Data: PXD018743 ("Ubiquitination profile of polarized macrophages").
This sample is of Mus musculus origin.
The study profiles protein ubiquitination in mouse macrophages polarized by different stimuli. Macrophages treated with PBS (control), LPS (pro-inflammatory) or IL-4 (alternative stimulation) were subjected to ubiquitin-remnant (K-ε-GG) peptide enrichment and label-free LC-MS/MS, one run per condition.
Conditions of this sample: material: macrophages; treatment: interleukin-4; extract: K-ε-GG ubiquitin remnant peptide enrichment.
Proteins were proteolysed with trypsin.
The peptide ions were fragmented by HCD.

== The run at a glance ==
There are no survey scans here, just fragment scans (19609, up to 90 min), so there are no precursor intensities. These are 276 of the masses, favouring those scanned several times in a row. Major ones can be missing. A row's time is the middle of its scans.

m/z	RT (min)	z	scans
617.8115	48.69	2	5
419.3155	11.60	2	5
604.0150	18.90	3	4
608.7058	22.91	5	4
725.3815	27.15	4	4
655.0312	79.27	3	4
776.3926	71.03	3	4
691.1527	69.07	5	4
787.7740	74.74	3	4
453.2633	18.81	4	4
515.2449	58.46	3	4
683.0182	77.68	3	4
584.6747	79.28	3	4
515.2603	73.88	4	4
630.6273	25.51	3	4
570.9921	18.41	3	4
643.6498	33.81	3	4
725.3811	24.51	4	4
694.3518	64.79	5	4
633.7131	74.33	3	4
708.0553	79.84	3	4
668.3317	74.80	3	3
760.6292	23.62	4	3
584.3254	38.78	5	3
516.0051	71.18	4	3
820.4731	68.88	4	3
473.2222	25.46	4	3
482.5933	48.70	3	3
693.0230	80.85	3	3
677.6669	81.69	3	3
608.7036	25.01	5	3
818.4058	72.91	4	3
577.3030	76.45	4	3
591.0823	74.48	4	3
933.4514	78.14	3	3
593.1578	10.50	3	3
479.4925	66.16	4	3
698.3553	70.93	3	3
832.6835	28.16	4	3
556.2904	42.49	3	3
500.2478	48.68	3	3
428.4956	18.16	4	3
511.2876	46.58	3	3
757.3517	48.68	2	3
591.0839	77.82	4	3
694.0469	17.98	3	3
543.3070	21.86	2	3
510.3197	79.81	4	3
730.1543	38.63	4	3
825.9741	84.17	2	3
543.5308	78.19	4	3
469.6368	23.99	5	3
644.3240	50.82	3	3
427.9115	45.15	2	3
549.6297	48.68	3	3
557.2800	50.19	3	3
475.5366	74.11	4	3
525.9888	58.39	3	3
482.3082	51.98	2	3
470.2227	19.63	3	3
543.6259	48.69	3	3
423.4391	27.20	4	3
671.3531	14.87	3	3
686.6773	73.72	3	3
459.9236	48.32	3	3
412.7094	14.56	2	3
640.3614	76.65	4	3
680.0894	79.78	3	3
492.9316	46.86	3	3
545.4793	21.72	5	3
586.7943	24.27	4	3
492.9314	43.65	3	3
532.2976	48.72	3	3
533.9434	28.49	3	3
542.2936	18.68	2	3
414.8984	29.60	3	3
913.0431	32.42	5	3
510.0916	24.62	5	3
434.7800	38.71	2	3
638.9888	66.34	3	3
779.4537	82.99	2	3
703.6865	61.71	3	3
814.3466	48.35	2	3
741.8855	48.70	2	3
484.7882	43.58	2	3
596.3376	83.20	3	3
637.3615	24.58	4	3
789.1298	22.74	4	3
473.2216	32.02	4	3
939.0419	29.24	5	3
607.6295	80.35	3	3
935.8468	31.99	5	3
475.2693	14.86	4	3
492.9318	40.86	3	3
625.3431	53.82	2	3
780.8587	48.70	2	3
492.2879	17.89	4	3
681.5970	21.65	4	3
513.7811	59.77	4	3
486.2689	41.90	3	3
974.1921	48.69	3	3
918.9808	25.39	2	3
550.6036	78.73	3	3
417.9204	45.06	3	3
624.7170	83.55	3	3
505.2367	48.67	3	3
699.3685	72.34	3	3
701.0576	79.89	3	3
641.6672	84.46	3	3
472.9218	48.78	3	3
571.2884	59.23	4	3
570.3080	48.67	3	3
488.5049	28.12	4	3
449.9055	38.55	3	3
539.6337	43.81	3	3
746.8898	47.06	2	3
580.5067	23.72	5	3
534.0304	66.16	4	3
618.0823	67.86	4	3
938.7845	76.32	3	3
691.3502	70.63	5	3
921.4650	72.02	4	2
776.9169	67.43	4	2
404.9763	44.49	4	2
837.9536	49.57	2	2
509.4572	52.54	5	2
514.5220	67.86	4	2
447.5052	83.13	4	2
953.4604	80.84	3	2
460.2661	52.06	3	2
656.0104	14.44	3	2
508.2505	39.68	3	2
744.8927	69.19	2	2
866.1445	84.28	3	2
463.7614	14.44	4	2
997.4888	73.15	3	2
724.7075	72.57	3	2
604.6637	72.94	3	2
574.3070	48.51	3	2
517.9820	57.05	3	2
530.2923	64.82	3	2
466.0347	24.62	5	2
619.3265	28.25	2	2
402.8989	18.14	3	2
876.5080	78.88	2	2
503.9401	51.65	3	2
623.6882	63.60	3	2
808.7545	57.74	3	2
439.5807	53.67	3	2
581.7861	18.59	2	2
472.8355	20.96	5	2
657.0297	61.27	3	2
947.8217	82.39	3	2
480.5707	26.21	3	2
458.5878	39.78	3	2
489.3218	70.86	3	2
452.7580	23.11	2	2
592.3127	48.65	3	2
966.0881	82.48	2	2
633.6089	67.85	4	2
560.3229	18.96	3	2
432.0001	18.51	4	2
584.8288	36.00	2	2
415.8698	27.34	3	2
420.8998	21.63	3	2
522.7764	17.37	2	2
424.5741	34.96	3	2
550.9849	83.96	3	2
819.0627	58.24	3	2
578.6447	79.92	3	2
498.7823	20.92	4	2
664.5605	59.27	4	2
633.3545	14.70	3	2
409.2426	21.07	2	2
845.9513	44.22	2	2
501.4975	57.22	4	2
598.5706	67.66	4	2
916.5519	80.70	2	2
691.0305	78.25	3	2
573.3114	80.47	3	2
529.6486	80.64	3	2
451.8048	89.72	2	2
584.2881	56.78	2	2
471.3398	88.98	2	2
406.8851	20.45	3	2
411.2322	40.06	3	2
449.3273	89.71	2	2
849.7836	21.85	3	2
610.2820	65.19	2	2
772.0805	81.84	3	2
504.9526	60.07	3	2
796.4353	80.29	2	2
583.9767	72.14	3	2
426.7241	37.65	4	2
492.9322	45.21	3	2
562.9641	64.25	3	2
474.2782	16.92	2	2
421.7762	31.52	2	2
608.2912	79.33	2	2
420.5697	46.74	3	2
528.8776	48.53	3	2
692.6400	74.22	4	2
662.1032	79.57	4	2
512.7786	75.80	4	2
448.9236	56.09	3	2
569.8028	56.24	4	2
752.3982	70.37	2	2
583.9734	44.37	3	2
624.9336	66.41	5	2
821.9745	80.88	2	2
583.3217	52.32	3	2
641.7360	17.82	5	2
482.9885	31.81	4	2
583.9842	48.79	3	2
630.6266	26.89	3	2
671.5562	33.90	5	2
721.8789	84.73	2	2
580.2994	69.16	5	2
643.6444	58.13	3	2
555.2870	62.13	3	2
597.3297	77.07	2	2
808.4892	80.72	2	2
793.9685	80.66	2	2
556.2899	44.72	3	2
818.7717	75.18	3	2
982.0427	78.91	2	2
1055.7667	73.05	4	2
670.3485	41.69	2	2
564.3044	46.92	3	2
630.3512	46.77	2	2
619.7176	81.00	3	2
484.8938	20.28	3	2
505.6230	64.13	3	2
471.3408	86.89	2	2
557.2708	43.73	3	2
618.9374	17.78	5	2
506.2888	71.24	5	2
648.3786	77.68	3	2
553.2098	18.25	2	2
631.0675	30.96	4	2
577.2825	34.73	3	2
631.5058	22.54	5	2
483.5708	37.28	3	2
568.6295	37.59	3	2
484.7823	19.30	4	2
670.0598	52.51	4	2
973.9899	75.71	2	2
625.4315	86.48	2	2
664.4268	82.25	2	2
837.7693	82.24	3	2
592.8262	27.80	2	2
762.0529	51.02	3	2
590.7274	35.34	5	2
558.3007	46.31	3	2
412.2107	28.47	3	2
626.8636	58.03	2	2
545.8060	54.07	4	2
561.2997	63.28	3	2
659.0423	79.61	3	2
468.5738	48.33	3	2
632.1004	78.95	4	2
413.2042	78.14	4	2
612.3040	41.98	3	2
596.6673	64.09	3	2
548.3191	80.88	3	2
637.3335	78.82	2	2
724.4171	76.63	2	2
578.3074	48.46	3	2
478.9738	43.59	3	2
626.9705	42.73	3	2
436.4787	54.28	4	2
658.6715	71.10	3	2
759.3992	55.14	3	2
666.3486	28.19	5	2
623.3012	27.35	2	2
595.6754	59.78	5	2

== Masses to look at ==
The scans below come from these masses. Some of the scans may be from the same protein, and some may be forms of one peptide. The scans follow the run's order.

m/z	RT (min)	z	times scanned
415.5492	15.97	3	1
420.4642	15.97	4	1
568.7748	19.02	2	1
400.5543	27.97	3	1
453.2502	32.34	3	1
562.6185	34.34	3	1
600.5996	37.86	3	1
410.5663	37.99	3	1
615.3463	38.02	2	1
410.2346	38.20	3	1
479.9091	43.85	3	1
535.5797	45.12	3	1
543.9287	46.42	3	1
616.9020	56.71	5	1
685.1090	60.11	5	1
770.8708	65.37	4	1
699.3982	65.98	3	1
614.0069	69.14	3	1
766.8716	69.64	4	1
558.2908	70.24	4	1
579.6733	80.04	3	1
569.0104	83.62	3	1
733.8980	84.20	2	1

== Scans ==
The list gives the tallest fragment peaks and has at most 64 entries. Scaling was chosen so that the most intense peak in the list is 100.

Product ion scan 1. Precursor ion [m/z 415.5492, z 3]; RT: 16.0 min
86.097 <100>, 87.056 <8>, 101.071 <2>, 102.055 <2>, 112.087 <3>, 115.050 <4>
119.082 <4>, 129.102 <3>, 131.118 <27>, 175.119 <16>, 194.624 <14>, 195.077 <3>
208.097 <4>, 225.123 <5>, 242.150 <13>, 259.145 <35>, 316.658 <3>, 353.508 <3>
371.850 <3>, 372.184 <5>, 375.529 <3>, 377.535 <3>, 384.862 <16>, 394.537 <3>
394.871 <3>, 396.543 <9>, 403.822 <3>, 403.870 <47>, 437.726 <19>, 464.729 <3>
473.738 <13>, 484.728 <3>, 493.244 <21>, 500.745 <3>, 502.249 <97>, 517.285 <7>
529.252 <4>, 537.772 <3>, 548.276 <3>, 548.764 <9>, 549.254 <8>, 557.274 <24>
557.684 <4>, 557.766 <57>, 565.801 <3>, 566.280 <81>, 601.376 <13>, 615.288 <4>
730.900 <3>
Ranked matches:
  LQEK[+114.0429]DEGRR (very high)
From: ATP-binding cassette sub-family G member 1 (Abcg1, Q64343)
Ions assigned: imm(L/I) = 86.097; imm(Q) = 101.071; imm(E) = 102.055; imm(R-NH3) = 112.087; y1 = 175.119; y3++ = 194.624; b2-NH3 = 225.123; b2 = 242.150; y4++ = 259.145; y5++ = 316.658; y6++ = 437.726; y7-H2O++ = 493.244; y7++ = 502.249; y4 = 517.285; y8-H2O++ = 557.274; y8-NH3++ = 557.766; y8++ = 566.280; y5-NH3 = 615.288

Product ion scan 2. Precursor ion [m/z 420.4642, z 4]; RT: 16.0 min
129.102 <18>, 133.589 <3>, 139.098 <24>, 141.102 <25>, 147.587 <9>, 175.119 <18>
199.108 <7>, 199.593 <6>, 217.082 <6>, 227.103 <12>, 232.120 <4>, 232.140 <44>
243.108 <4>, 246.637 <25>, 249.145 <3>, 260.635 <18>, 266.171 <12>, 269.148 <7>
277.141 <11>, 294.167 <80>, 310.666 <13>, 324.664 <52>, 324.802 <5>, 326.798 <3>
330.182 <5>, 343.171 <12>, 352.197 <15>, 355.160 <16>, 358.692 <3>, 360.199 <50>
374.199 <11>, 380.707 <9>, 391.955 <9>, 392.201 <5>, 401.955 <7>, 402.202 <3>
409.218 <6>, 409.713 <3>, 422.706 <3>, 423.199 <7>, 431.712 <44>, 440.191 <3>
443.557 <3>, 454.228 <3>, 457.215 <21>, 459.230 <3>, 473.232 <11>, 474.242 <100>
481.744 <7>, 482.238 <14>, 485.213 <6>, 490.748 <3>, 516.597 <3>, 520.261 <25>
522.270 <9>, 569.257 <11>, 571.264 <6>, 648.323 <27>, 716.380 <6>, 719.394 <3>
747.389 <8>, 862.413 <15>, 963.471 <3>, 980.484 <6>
Ranked matches:
  RHPEQVDTK[+114.0429]NQGR (very high)
From: a variant or close relative of E3 ubiquitin-protein ligase MIB2 (Mib2, Q8R516)
Ions assigned: b2++ = 147.587; y1 = 175.119; internal PE-CO = 199.108; internal DT = 217.082; internal PE = 227.103; y2 = 232.140; internal NQ = 243.108; b4++ = 260.635; a2 = 266.171; b2-NH3 = 277.141; b2 = 294.167; b5++ = 324.664; y3-NH3 = 343.171; internal PEQ = 355.160; y5++ = 358.692; y3 = 360.199; b6++ = 374.199; y6++ = 409.218; b7-H2O++ = 422.706; b7-NH3++ = 423.199; b7++ = 431.712; internal PEQV = 454.228; y4-NH3 = 457.215; b8-H2O++ = 473.232; y4 = 474.242; b8++ = 482.238; b4 = 520.261; internal PEQVD = 569.257; b5 = 648.323; y5 = 716.380; a6 = 719.394; b6 = 747.389; b7 = 862.413; b8 = 963.471

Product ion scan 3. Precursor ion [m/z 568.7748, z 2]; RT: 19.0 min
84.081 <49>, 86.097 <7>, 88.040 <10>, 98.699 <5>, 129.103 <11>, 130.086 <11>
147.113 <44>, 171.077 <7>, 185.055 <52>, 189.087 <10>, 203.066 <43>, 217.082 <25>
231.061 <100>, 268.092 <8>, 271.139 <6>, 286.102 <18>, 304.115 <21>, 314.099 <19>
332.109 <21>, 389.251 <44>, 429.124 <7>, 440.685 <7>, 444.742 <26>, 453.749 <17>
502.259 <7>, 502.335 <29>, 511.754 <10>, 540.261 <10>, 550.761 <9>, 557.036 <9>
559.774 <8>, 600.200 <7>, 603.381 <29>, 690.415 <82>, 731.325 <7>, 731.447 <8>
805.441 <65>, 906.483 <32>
Ranked matches:
  DDTDSTLK[+114.0429]K (very high)
From: Symplekin (Sympk, Q80X82)
Ions assigned: imm(K-NH3) = 84.081; imm(L/I) = 86.097; a1 = 88.040; y1-H2O = 129.103; y1-NH3 = 130.086; y1 = 147.113; internal ST-H2O = 171.077; internal ST = 189.087; a2 = 203.066; internal DT = 217.082; b2 = 231.061; a3 = 304.115; b3-H2O = 314.099; b3 = 332.109; y2 = 389.251; b4-H2O = 429.124; y7-H2O++ = 444.742; y7++ = 453.749; y8-H2O++ = 502.259; y3 = 502.335; prec-H2O++ = 559.774; y4 = 603.381; y5 = 690.415; y6 = 805.441; y7 = 906.483

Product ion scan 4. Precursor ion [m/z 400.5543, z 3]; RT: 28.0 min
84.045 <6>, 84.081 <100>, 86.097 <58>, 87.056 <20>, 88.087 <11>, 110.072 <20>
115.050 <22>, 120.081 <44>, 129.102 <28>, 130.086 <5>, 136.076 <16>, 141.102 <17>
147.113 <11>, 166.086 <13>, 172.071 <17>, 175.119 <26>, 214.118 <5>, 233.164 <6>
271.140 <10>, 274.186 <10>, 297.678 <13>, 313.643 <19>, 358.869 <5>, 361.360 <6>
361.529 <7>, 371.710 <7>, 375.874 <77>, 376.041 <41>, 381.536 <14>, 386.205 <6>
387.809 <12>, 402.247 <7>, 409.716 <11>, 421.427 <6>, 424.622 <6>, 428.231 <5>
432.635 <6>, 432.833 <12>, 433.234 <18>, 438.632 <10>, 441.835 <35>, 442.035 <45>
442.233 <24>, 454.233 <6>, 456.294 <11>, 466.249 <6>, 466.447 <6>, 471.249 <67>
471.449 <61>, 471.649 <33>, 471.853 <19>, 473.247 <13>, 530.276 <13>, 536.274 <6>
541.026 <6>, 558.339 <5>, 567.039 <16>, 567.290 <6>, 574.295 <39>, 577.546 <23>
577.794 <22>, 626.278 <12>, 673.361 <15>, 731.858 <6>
Ranked matches: no reliable match

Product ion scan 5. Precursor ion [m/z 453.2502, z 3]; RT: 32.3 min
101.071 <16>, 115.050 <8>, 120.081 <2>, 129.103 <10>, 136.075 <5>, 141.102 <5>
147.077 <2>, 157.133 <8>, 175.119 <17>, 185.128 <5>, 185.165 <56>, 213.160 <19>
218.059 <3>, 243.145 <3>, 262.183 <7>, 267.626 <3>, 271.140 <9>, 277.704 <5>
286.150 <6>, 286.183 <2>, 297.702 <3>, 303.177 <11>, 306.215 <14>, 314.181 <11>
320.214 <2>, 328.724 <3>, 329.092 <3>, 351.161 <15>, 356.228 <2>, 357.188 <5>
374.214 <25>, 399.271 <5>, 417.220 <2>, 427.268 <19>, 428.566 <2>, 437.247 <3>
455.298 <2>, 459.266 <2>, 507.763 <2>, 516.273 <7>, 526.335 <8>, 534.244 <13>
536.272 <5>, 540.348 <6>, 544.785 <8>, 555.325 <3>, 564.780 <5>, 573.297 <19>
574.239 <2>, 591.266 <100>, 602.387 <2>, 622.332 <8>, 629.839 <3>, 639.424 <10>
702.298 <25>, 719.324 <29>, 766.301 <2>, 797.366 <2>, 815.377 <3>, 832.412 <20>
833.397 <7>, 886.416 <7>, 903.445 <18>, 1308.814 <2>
Ranked matches:
  VLK[+114.0429]ALQGC[+57.0215]AQR (very high)
From: E3 ubiquitin-protein ligase MIB2 (Mib2, Q8R516)
Ions assigned: imm(Q) = 101.071; internal AL-CO = 157.133; y1 = 175.119; internal AL = 185.128; a2 = 185.165; b2 = 213.160; internal GC[+57.0215] = 218.059; y4++ = 267.626; y2-NH3 = 286.150; y2 = 303.177; internal K[+114.0429]A = 314.181; b5++ = 320.214; internal LK[+114.0429] = 356.228; y3-NH3 = 357.188; y3 = 374.214; internal LK[+114.0429]A = 427.268; b3 = 455.298; b4 = 526.335; y4 = 534.244; internal LK[+114.0429]AL = 540.348; internal K[+114.0429]ALQ = 555.325; y9-NH3++ = 564.780; y9++ = 573.297; y5-NH3 = 574.239; y5 = 591.266; y10++ = 629.839; b5 = 639.424; y6-NH3 = 702.298; y6 = 719.324; y7-NH3 = 815.377; y7 = 832.412; y8-NH3 = 886.416; y8 = 903.445

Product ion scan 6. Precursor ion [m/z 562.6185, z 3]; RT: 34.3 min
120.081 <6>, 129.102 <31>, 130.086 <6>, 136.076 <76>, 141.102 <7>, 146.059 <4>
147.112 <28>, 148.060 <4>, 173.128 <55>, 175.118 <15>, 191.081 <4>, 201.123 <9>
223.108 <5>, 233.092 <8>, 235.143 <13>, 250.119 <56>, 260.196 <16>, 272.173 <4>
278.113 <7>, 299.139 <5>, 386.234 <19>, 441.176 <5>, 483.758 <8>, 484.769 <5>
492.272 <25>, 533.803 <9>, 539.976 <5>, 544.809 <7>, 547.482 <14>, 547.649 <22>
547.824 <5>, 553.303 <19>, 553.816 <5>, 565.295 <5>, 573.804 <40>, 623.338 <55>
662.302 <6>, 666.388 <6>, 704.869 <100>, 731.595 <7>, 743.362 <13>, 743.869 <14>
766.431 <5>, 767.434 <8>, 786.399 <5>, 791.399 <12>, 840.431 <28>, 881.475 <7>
Ranked matches:
  NYYVYPDK[+114.0429]TRPR (very high)
From: Histone acetyltransferase type B catalytic subunit (Hat1, Q8BY71)
Ions assigned: imm(Y) = 136.076; y1 = 175.118; a2 = 250.119; y2 = 272.173; b2 = 278.113; y5++ = 386.234; b3 = 441.176; y7-NH3++ = 483.758; y7++ = 492.272; y8-NH3++ = 565.295; y8++ = 573.804; y9++ = 623.338; y10++ = 704.869; y11++ = 786.399

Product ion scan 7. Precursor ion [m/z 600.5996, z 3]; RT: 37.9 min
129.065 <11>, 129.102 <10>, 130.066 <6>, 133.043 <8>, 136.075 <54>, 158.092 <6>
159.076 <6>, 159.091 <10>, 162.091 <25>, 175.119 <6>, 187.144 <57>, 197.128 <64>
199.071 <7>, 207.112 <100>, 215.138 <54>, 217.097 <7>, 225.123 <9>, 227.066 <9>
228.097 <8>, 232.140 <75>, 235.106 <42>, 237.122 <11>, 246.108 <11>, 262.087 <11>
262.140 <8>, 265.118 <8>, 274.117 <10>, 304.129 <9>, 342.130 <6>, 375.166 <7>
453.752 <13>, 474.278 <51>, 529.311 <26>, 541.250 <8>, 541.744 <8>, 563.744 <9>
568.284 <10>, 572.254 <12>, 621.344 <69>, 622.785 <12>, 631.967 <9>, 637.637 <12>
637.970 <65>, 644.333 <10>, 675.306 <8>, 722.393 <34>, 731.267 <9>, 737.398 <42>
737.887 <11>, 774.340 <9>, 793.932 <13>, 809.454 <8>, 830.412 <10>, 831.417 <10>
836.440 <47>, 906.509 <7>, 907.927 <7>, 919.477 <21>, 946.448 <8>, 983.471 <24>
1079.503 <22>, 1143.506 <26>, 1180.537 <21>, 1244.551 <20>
Ranked matches:
  FSGTYTC[+57.0215]M[+15.9949]NTFK[+114.0429]GR (very high)
From: Short-chain dehydrogenase/reductase 3 (Dhrs3, O88876)
Ions assigned: imm(C(cam)) = 133.043; imm(Y) = 136.075; y1-NH3 = 158.092; internal GT = 159.076; y1 = 175.119; a2 = 207.112; b2-H2O = 217.097; internal SGT-H2O = 228.097; y2 = 232.140; b2 = 235.106; internal TY-CO = 237.122; internal SGT = 246.108; internal TC[+57.0215] = 262.087; internal TY = 265.118; b3-H2O = 274.117; b4-H2O = 375.166; y3 = 474.278; y8-NH3++ = 563.744; y8++ = 572.254; y4 = 621.344; y9++ = 622.785; y5 = 722.393; y12-H2O++ = 774.340; y6 = 836.440; y7-CH4SO = 919.477; y7 = 983.471; y8-CH4SO = 1079.503; y8 = 1143.506; y9 = 1244.551

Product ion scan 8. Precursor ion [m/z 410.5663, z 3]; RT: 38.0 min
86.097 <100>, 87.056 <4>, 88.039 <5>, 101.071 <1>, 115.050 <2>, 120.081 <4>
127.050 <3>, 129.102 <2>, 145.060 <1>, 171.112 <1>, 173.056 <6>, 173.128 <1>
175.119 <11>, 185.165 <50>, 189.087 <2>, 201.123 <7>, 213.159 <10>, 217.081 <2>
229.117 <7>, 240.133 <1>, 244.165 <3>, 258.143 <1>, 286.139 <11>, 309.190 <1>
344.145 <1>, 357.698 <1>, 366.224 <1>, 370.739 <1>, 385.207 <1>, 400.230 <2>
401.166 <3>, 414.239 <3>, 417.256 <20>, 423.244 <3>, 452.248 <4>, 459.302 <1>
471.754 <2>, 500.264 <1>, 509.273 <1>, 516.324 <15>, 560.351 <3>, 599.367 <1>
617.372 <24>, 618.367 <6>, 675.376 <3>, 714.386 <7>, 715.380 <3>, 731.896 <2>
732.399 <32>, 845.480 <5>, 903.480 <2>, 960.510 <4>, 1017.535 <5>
Ranked matches:
  VIGDLDTVK[+114.0429]R (very high)
From: E3 ubiquitin-protein ligase MIB2 (Mib2, Q8R516)
Ions assigned: imm(L/I) = 86.097; imm(D) = 88.039; internal GD-CO = 145.060; internal IG = 171.112; internal GD = 173.056; internal TV-CO = 173.128; y1 = 175.119; a2 = 185.165; internal DT-CO = 189.087; internal TV = 201.123; b2 = 213.159; internal DT = 217.081; internal DL = 229.117; internal IGD = 286.139; y4++ = 309.190; internal DLD = 344.145; y5-H2O++ = 357.698; b4 = 385.207; y2-NH3 = 400.230; internal GDLD = 401.166; y6-H2O++ = 414.239; y2 = 417.256; y6++ = 423.244; y7-H2O++ = 471.754; y8-H2O++ = 500.264; y8++ = 509.273; y3 = 516.324; y4-H2O = 599.367; y4 = 617.372; y5-H2O = 714.386; y5 = 732.399; y6 = 845.480; y7 = 960.510; y8 = 1017.535

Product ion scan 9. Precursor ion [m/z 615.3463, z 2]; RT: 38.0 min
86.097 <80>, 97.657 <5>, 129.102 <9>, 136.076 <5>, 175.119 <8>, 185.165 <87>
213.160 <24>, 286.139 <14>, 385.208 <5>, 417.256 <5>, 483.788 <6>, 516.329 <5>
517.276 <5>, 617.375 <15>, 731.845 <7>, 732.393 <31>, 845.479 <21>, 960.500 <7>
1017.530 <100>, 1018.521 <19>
The same neutral mass as scan 8, at another charge and at about the same time. The peaks in common include scan 8's y1, y2, y3, y4, y5, y6, y7 and y8.
Ranked matches:
  VIGDLDTVK[+114.0429]R (very high)
From: E3 ubiquitin-protein ligase MIB2 (Mib2, Q8R516)
Ions assigned: imm(L/I) = 86.097; y1 = 175.119; a2 = 185.165; b2 = 213.160; internal IGD = 286.139; b4 = 385.208; y2 = 417.256; y3 = 516.329; y4 = 617.375; y5 = 732.393; y6 = 845.479; y7 = 960.500; y8 = 1017.530

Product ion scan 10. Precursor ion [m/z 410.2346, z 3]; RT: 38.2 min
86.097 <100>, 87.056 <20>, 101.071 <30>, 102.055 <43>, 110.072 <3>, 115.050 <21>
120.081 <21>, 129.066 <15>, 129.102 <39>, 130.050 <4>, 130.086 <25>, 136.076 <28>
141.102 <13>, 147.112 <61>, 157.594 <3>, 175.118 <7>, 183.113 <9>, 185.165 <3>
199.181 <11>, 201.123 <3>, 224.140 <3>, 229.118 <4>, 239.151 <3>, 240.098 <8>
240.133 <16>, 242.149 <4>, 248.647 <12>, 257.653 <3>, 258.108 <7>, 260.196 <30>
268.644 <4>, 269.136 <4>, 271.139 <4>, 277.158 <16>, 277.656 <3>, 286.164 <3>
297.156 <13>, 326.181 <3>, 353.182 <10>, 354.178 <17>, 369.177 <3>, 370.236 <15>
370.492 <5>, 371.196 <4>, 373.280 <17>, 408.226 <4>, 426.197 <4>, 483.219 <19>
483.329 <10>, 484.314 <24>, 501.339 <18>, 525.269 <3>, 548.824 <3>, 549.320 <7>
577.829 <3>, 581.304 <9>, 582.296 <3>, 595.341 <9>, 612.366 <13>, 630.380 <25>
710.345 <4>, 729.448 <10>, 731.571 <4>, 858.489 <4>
Ranked matches:
  QK[+114.0429]EVEQLIK (very high)
From: Proteasome subunit alpha type-4 (Psma4, Q9R1P0)
Ions assigned: imm(L/I) = 86.097; a1 = 101.071; imm(E) = 102.055; y1-H2O = 129.102; y1-NH3 = 130.086; y1 = 147.112; internal EV-CO = 201.123; internal EV = 229.118; internal EQ-H2O = 240.098; internal QL = 242.149; internal EQ = 258.108; y2 = 260.196; b2-NH3 = 354.178; y3 = 373.280; b3-NH3 = 483.219; y4-H2O = 483.329; y4-NH3 = 484.314; y4 = 501.339; b4-H2O = 581.304; y5-H2O = 612.366; y5 = 630.380; b5-H2O = 710.345; y6 = 729.448; y7 = 858.489

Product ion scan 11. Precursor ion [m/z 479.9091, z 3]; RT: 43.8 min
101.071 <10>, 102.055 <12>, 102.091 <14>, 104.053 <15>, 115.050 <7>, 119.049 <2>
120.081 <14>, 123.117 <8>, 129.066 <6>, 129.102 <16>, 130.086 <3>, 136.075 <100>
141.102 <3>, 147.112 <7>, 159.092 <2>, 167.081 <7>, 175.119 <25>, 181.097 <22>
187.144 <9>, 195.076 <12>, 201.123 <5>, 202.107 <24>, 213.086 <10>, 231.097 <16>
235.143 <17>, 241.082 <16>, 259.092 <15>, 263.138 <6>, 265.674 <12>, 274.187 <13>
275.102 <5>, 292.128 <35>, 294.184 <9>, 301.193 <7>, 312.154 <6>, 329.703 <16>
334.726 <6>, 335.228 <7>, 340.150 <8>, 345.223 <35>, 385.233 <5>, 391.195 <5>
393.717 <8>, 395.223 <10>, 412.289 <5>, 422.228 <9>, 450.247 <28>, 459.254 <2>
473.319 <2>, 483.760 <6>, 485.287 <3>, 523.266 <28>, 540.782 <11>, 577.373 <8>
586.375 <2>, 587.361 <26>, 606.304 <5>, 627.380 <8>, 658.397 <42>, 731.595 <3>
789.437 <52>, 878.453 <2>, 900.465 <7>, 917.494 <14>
Ranked matches:
  EEVYQMAK[+114.0429]AVR (very high)
From: Short-chain dehydrogenase/reductase 3 (Dhrs3, O88876)
Ions assigned: imm(Q) = 101.071; a1 = 102.055; imm(M) = 104.053; imm(Y) = 136.075; y1 = 175.119; a2 = 231.097; internal VY-CO = 235.143; b2-H2O = 241.082; b2 = 259.092; internal VY = 263.138; y2 = 274.187; internal YQ = 292.128; y4++ = 294.184; y5++ = 329.703; b3-H2O = 340.150; y3 = 345.223; internal VYQ = 391.195; y6++ = 395.223; y7++ = 459.254; y8++ = 540.782; y4 = 587.361; y5 = 658.397; y6 = 789.437; y7-NH3 = 900.465; y7 = 917.494

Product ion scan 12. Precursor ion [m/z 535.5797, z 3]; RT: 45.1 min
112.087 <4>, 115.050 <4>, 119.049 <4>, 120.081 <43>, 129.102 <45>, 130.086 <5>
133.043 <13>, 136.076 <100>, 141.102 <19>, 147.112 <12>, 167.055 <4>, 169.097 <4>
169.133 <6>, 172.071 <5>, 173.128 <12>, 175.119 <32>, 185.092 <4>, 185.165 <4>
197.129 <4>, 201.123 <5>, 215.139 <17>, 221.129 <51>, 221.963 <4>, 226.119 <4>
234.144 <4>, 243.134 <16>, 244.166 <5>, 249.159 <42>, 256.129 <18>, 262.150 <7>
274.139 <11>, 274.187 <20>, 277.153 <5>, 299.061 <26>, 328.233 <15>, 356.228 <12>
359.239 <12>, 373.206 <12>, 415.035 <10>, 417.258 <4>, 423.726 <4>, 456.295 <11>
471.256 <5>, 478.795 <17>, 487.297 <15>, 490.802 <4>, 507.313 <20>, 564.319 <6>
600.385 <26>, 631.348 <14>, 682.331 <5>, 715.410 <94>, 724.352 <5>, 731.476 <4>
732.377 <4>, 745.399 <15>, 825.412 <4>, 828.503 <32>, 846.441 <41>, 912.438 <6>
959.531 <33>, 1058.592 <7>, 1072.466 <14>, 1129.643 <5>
Ranked matches:
  TFNGIC[+57.0215]STC[+57.0215]FK[+114.0429]R (very high)
From: Tumor necrosis factor alpha-induced protein 3 (Tnfaip3, Q60769)
Ions assigned: imm(R-NH3) = 112.087; imm(F) = 120.081; imm(C(cam)) = 133.043; y1 = 175.119; a2 = 221.129; y2 = 417.258; y3 = 564.319; y4 = 724.352; y5 = 825.412; y6 = 912.438; y7 = 1072.466

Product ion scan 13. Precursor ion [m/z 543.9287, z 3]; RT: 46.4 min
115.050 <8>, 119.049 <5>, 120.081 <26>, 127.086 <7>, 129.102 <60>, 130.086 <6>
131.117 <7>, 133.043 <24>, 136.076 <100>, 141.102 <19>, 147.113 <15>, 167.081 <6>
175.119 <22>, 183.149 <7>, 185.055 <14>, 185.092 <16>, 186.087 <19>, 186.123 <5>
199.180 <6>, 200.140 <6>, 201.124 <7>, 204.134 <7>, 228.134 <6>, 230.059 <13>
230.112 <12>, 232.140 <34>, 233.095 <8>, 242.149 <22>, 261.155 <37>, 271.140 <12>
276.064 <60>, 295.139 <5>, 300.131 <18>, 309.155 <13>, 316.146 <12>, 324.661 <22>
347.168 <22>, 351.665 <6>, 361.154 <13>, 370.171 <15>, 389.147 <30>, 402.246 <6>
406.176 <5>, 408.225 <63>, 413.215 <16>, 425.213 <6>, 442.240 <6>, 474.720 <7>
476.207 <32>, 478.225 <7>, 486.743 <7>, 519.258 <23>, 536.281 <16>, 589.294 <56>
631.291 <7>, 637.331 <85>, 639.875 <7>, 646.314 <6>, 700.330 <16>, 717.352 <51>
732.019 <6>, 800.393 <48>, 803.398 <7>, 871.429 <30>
Ranked matches:
  C[+57.0215]DIK[+114.0429]QAYTQFGGK (very high)
From: Proteasome subunit alpha type-4 (Psma4, Q9R1P0)
Ions assigned: internal GG = 115.050; imm(F) = 120.081; y1-H2O = 129.102; y1-NH3 = 130.086; a1 = 133.043; imm(Y) = 136.076; y1 = 147.113; y2-H2O = 186.123; y2 = 204.134; internal TQ = 230.112; y3 = 261.155; b2 = 276.064; b4++ = 316.146; a3 = 361.154; b3 = 389.147; y4 = 408.225; internal K[+114.0429]QA = 442.240; y5-NH3 = 519.258; y5 = 536.281; b4 = 631.291; y6 = 637.331; y7 = 800.393; y8 = 871.429

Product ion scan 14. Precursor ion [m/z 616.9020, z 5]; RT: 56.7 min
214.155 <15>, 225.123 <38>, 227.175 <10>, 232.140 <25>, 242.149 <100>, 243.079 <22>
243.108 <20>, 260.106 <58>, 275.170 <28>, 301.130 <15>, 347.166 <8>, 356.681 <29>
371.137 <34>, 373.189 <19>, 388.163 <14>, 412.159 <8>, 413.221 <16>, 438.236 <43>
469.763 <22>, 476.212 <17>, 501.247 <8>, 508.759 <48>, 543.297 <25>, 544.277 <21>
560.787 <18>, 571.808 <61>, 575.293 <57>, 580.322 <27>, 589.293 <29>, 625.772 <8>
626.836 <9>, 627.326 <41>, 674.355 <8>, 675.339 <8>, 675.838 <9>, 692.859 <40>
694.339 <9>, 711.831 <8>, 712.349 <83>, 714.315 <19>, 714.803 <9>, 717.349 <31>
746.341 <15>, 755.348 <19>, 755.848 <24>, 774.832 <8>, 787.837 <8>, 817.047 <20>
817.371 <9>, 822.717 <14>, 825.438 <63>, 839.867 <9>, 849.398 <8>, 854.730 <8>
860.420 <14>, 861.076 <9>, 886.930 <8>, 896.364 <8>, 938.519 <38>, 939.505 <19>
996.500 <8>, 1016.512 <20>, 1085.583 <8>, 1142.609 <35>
Ranked matches: no reliable match

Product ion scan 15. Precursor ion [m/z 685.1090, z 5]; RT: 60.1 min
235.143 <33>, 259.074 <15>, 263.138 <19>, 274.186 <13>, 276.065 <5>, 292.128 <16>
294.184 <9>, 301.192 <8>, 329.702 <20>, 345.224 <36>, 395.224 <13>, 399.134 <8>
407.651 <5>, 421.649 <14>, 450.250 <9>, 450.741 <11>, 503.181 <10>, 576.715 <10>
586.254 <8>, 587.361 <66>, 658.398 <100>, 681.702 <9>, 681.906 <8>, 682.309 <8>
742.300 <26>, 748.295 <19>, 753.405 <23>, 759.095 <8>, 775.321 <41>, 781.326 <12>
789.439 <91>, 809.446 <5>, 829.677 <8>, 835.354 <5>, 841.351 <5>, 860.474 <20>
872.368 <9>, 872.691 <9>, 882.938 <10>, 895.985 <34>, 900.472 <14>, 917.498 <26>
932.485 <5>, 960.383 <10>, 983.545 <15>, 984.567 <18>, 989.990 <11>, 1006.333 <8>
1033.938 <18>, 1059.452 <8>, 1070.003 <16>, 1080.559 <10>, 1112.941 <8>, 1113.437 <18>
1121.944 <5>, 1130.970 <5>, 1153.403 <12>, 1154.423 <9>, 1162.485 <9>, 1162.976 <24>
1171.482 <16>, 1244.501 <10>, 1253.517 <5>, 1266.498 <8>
Relative to scan 11, the neutral mass is about 1983.80 Da heavier. The peaks in common include that scan's y3, y4, y4++, y5, y5++, y6, y6++ and y7.
Ranked matches:
  QM[+15.9949]GTEC[+57.0215]HYFIC[+57.0215]DVGNREEVYQMAK[+114.0429]AVR (high)
From: Short-chain dehydrogenase/reductase 3 (Dhrs3, O88876)
Ions assigned: internal VY-CO = 235.143; b2-NH3 = 259.074; internal VY = 263.138; y2 = 274.186; internal C[+57.0215]D = 276.065; internal YQ = 292.128; y4++ = 294.184; y5++ = 329.702; y3 = 345.224; y6++ = 395.224; b7-H2O++ = 421.649; y7-NH3++ = 450.741; b8-H2O++ = 503.181; b9-H2O++ = 576.715; y4 = 587.361; y5 = 658.398; prec-NH3^5 = 681.702; prec-NH3^5 13C = 681.906; b18+++ = 748.295; b19+++ = 781.326; y6 = 789.439; y14++ = 882.938; y7-NH3 = 900.472; y7 = 917.498; y15++ = 932.485; y16++ = 989.990; b8-NH3 = 1006.333; y17++ = 1070.003; y8 = 1080.559; b18-H2O++ = 1112.941; b18-NH3++ = 1113.437; b18++ = 1121.944; b9-NH3 = 1153.403; b19-H2O++ = 1162.485; b19-NH3++ = 1162.976; b19++ = 1171.482; b20-NH3++ = 1244.501; b10-NH3 = 1266.498

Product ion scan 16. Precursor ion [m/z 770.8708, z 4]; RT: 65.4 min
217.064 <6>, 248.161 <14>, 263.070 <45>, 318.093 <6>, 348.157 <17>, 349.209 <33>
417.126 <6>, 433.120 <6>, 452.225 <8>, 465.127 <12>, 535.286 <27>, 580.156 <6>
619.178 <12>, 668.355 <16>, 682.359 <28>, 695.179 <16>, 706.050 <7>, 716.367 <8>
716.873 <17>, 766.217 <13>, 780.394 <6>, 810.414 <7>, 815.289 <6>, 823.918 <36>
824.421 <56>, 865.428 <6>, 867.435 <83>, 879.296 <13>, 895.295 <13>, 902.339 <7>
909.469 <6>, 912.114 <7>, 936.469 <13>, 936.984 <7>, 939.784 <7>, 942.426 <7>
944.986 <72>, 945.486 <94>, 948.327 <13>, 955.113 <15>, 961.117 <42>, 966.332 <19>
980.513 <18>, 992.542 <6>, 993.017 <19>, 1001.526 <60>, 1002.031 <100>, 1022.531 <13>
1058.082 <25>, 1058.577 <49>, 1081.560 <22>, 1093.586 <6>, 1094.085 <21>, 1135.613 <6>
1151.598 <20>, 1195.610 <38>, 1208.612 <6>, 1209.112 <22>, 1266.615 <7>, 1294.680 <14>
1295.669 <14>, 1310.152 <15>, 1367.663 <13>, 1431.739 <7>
Ranked matches:
  SLM[+15.9949]DSDDDALLK[+114.0429]SQHVNTLGQFWTTK (very high)
From: Short-chain dehydrogenase/reductase 3 (Dhrs3, O88876)
Ions assigned: y2 = 248.161; internal M[+15.9949]D = 263.070; internal DSD = 318.093; b3 = 348.157; y3 = 349.209; internal DDDA = 417.126; internal DSDD = 433.120; internal SQHV = 452.225; internal M[+15.9949]DSD = 465.127; y4 = 535.286; y5 = 682.359; y12++ = 716.367; y13++ = 780.394; y6 = 810.414; y14++ = 823.918; y14++ 13C = 824.421; y7 = 867.435; b8 = 895.295; b9-CH4SO = 902.339; y15-NH3++ = 936.469; y15++ = 944.986; y15++ 13C = 945.486; b9-H2O = 948.327; b9 = 966.332; y8 = 980.513; y16-NH3++ = 993.017; y16++ = 1001.526; y16++ 13C = 1002.031; y17++ = 1058.082; y17++ 13C = 1058.577; y9 = 1081.560; y18++ = 1093.586; y10 = 1195.610; y20++ = 1208.612; y11 = 1294.680; y12 = 1431.739

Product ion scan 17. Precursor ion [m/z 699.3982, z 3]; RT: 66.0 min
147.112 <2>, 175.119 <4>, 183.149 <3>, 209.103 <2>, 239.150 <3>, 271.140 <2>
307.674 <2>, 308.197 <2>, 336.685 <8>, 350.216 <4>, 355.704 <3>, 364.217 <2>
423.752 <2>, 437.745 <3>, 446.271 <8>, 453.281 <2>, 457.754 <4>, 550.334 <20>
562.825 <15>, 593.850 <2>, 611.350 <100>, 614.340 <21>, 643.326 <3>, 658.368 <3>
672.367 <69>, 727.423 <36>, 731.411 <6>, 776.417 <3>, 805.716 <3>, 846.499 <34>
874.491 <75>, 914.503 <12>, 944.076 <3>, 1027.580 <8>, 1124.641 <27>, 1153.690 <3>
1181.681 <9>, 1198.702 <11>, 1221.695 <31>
Ranked matches:
  VRFPNLFPPLK[+114.0429]PETVAR isolated at M+1 (very high)
From: Short-chain dehydrogenase/reductase 3 (Dhrs3, O88876)
Ions assigned: y1 = 175.119; b2-NH3 = 239.150; b5++ = 307.674; internal PPL = 308.197; y6++ = 336.685; b6-NH3++ = 355.704; b6++ = 364.217; b7++ = 437.745; y4 = 446.271; internal PLK[+114.0429] = 453.281; y7++ = 457.754; internal PPLK[+114.0429] = 550.334; y9++ = 562.825; y10++ = 611.350; b5 = 614.340; y6 = 672.367; b6 = 727.423; a7 = 846.499; b7 = 874.491; y7 = 914.503; y8 = 1027.580; y9 = 1124.641; a10 = 1153.690; b10 = 1181.681; y10 = 1221.695

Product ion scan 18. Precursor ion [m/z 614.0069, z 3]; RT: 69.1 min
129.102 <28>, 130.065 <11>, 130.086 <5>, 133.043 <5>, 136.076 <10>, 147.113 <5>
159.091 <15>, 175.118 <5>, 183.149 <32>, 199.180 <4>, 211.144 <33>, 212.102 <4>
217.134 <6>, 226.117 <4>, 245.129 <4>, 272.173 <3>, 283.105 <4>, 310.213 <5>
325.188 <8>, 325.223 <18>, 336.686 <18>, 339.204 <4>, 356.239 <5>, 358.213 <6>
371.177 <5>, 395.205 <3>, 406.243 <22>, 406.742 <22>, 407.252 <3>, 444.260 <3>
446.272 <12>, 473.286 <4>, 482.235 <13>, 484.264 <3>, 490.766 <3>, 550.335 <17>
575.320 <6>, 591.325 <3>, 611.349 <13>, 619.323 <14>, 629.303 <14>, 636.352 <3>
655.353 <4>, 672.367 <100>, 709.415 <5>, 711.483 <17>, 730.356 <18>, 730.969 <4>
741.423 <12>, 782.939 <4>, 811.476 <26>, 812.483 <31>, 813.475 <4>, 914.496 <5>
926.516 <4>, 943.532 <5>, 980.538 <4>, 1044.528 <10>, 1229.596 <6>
Ranked matches:
  FPNLFPPLK[+114.0429]PETVAR (very high)
From: Short-chain dehydrogenase/reductase 3 (Dhrs3, O88876)
Ions assigned: y1 = 175.118; a2 = 217.134; b2 = 245.129; internal PNL = 325.188; y6++ = 336.686; internal LFP = 358.213; y4 = 446.272; internal PPLK[+114.0429] = 550.335; y5 = 575.320; a5 = 591.325; y10++ = 611.349; b5 = 619.323; y6-NH3 = 655.353; y6 = 672.367; y12++ = 741.423; y7 = 914.496; b8 = 926.516

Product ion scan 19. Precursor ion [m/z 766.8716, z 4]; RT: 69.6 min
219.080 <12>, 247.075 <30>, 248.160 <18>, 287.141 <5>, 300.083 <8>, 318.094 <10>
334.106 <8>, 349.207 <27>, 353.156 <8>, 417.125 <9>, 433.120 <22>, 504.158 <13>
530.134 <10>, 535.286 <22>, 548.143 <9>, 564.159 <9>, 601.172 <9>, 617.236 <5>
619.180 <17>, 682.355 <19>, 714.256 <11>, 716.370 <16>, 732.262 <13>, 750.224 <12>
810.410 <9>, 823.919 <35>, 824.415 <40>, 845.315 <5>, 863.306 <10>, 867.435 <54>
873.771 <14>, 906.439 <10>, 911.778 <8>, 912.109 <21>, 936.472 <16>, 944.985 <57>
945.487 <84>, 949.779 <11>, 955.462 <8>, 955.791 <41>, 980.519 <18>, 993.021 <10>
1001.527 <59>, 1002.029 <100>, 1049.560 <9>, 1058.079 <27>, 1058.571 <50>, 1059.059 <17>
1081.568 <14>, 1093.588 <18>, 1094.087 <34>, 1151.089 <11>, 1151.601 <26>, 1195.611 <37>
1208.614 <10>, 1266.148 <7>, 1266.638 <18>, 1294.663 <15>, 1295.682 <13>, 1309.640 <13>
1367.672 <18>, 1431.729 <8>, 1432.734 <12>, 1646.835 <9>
Relative to scan 16, this peptide measures about 16.00 Da lighter. Recurring here: that scan's y12, y12++, y14++, y15++, y16++, y17++, y18++ and y20++.
Ranked matches:
  SLMDSDDDALLK[+114.0429]SQHVNTLGQFWTTK (very high)
From: Short-chain dehydrogenase/reductase 3 (Dhrs3, O88876)
Ions assigned: internal MD-CO = 219.080; internal MD = 247.075; y2 = 248.160; internal DSD-H2O = 300.083; internal DSD = 318.094; internal MDS = 334.106; y3 = 349.207; internal SQH = 353.156; internal DDDA = 417.125; internal DSDD = 433.120; y4 = 535.286; y5 = 682.355; y12++ = 716.370; y6 = 810.410; y14++ = 823.919; y14++ 13C = 824.415; y7 = 867.435; y23+++ = 911.778; y23+++ 13C = 912.109; y15-NH3++ = 936.472; y15++ = 944.985; y15++ 13C = 945.487; y24+++ = 955.462; y8 = 980.519; y16-NH3++ = 993.021; y16++ = 1001.527; y16++ 13C = 1002.029; y17-NH3++ = 1049.560; y17++ = 1058.079; y9 = 1081.568; y18++ = 1093.588; y18++ 13C = 1094.087; y19++ = 1151.089; y10 = 1195.611; y20++ = 1208.614; y11 = 1294.663; y22++ = 1309.640; y12 = 1431.729; y12 13C = 1432.734; y14 = 1646.835

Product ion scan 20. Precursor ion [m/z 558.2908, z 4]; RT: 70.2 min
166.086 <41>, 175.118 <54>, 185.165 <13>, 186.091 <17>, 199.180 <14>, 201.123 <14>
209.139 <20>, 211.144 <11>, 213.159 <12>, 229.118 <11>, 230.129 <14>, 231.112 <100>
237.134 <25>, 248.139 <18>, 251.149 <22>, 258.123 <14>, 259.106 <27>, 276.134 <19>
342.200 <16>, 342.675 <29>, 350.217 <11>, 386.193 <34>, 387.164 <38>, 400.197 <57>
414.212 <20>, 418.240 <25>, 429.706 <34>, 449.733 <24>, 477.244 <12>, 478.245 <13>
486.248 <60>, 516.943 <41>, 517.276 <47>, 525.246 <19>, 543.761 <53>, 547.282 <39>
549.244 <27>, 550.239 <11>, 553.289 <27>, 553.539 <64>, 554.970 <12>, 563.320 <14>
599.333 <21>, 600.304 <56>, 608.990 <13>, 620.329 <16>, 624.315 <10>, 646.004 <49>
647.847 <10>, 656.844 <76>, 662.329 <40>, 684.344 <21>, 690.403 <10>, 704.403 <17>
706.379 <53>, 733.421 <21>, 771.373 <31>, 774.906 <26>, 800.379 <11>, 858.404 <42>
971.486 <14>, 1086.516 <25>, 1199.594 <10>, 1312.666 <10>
Ranked matches:
  QFQYLHVLLDLSSHEKDR isolated at M+2 (very high)
From: Symplekin (Sympk, Q80X82)
Ions assigned: y1 = 175.118; internal VL-CO = 185.165; internal LS = 201.123; internal HV-CO = 209.139; internal VL = 213.159; internal LD = 229.118; internal HV = 237.134; a2 = 248.139; internal LH = 251.149; b2-H2O = 258.123; b2-NH3 = 259.106; b2 = 276.134; internal LLD = 342.200; y5++ = 342.675; internal LHV = 350.217; y6++ = 386.193; b3-NH3 = 387.164; b6-H2O++ = 400.197; internal YLH = 414.212; y3 = 418.240; y7++ = 429.706; b7-H2O++ = 449.733; y8-H2O++ = 477.244; y8++ = 486.248; y13+++ = 516.943; y13+++ 13C = 517.276; y9++ = 543.761; y4 = 547.282; b4-H2O = 549.244; prec-H2O++++ = 553.289; prec-NH3++++ = 553.539; y10++ = 600.304; y15+++ = 608.990; b10-H2O++ = 620.329; y11++ = 656.844; b5-H2O = 662.329; y5 = 684.344; y12++ = 706.379; y6 = 771.373; y13++ = 774.906; y7 = 858.404; y8 = 971.486; y9 = 1086.516; y10 = 1199.594

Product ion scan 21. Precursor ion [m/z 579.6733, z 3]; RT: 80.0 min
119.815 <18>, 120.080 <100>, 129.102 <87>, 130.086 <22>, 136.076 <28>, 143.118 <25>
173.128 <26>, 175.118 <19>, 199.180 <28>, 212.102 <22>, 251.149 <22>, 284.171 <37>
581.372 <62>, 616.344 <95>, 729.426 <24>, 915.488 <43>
Ranked matches:
  KW[+31.9898]VGILEGLQAILHK (very low)
From: Serine/threonine-protein kinase MRCK beta (Cdc42bpb, Q7TT50), if the peptide is right
Ions assigned: y1-H2O = 129.102; y1-NH3 = 130.086; internal LH = 251.149; y2 = 284.171; y5 = 581.372; b5 = 616.344; b6 = 729.426; b8 = 915.488

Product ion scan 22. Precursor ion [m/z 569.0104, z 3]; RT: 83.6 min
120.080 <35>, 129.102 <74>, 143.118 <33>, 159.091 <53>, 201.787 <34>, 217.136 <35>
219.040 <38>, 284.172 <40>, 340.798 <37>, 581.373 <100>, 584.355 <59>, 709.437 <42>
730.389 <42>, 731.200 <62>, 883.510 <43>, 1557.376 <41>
Ranked matches:
  KWVGILEGLQAILHK (high)
From: Serine/threonine-protein kinase MRCK beta (Cdc42bpb, Q7TT50)
Ions assigned: y1-H2O = 129.102; imm(W) = 159.091; y2 = 284.172; y5 = 581.373; b5 = 584.355; y6 = 709.437; b8 = 883.510

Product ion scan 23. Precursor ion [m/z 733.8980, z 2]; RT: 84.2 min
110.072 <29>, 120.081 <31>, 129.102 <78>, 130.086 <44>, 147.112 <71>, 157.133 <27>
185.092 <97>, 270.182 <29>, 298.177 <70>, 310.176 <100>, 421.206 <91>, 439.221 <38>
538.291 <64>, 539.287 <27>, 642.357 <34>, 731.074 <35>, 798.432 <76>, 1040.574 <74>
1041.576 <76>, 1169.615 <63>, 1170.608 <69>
Ranked matches:
  [+42.0106]-AALEK[+114.0429]FLVEYK (very high)
From: Histone acetyltransferase type B catalytic subunit (Hat1, Q8BY71)
Ions assigned: imm(F) = 120.081; y1-H2O = 129.102; y1-NH3 = 130.086; y1 = 147.112; b2 = 185.092; a3 = 270.182; b3 = 298.177; y2 = 310.176; y3-H2O = 421.206; y3 = 439.221; y4 = 538.291; y6 = 798.432; y7 = 1040.574; y7 13C = 1041.576; y8 = 1169.615

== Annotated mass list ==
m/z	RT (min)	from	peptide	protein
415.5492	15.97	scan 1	LQEK[+114.0429]DEGRR	Abcg1
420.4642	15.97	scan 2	RHPEQVDTK[+114.0429]NQGR	a variant or close relative of Mib2
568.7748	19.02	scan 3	DDTDSTLK[+114.0429]K	Sympk
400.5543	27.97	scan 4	no label	-
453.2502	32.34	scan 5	VLK[+114.0429]ALQGC[+57.0215]AQR	Mib2
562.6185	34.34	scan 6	NYYVYPDK[+114.0429]TRPR	Hat1
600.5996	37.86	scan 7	FSGTYTC[+57.0215]M[+15.9949]NTFK[+114.0429]GR	Dhrs3
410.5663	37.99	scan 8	VIGDLDTVK[+114.0429]R	Mib2
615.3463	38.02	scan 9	VIGDLDTVK[+114.0429]R	Mib2
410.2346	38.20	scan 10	QK[+114.0429]EVEQLIK	Psma4
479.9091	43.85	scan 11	EEVYQMAK[+114.0429]AVR	Dhrs3
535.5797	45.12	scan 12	TFNGIC[+57.0215]STC[+57.0215]FK[+114.0429]R	Tnfaip3
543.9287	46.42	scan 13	C[+57.0215]DIK[+114.0429]QAYTQFGGK	Psma4
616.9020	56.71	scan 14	no label	-
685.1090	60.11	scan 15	QM[+15.9949]GTEC[+57.0215]HYFIC[+57.0215]DVGNREEVYQMAK[+114.0429]AVR	Dhrs3
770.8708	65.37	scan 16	SLM[+15.9949]DSDDDALLK[+114.0429]SQHVNTLGQFWTTK	Dhrs3
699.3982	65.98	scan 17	VRFPNLFPPLK[+114.0429]PETVAR isolated at M+1	Dhrs3
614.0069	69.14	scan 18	FPNLFPPLK[+114.0429]PETVAR	Dhrs3
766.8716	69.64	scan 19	SLMDSDDDALLK[+114.0429]SQHVNTLGQFWTTK	Dhrs3
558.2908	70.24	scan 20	QFQYLHVLLDLSSHEKDR isolated at M+2	Sympk
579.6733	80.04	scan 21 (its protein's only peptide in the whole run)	KW[+31.9898]VGILEGLQAILHK (only a guess)	Cdc42bpb, if the peptide is right (rests on one peptide)
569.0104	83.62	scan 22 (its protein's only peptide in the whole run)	KWVGILEGLQAILHK	Cdc42bpb (rests on one peptide)
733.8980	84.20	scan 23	[+42.0106]-AALEK[+114.0429]FLVEYK	Hat1

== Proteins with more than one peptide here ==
- Scans 2, 5, 8 and 9: 3 peptides of E3 ubiquitin-protein ligase MIB2 (Mib2, Q8R516) or of its close relatives.
- Scans 3 and 20: 2 peptides of Symplekin (Sympk, Q80X82). These scans cover residues 351-359 and 710-727 of its 1288 residues.
- Scans 6 and 23: 2 peptides of Histone acetyltransferase type B catalytic subunit (Hat1, Q8BY71). These scans cover residues 2-12 and 223-234 of its 416 residues.
- Scans 7, 11, 15, 16, 17, 18 and 19: 6 peptides of Short-chain dehydrogenase/reductase 3 (Dhrs3, O88876). These scans cover residues 85-111, 131-156, 232-248 and 288-301 of its 302 residues.
- Scans 10 and 13: 2 peptides of Proteasome subunit alpha type-4 (Psma4, Q9R1P0). These scans cover residues 115-127 and 230-238 of its 261 residues.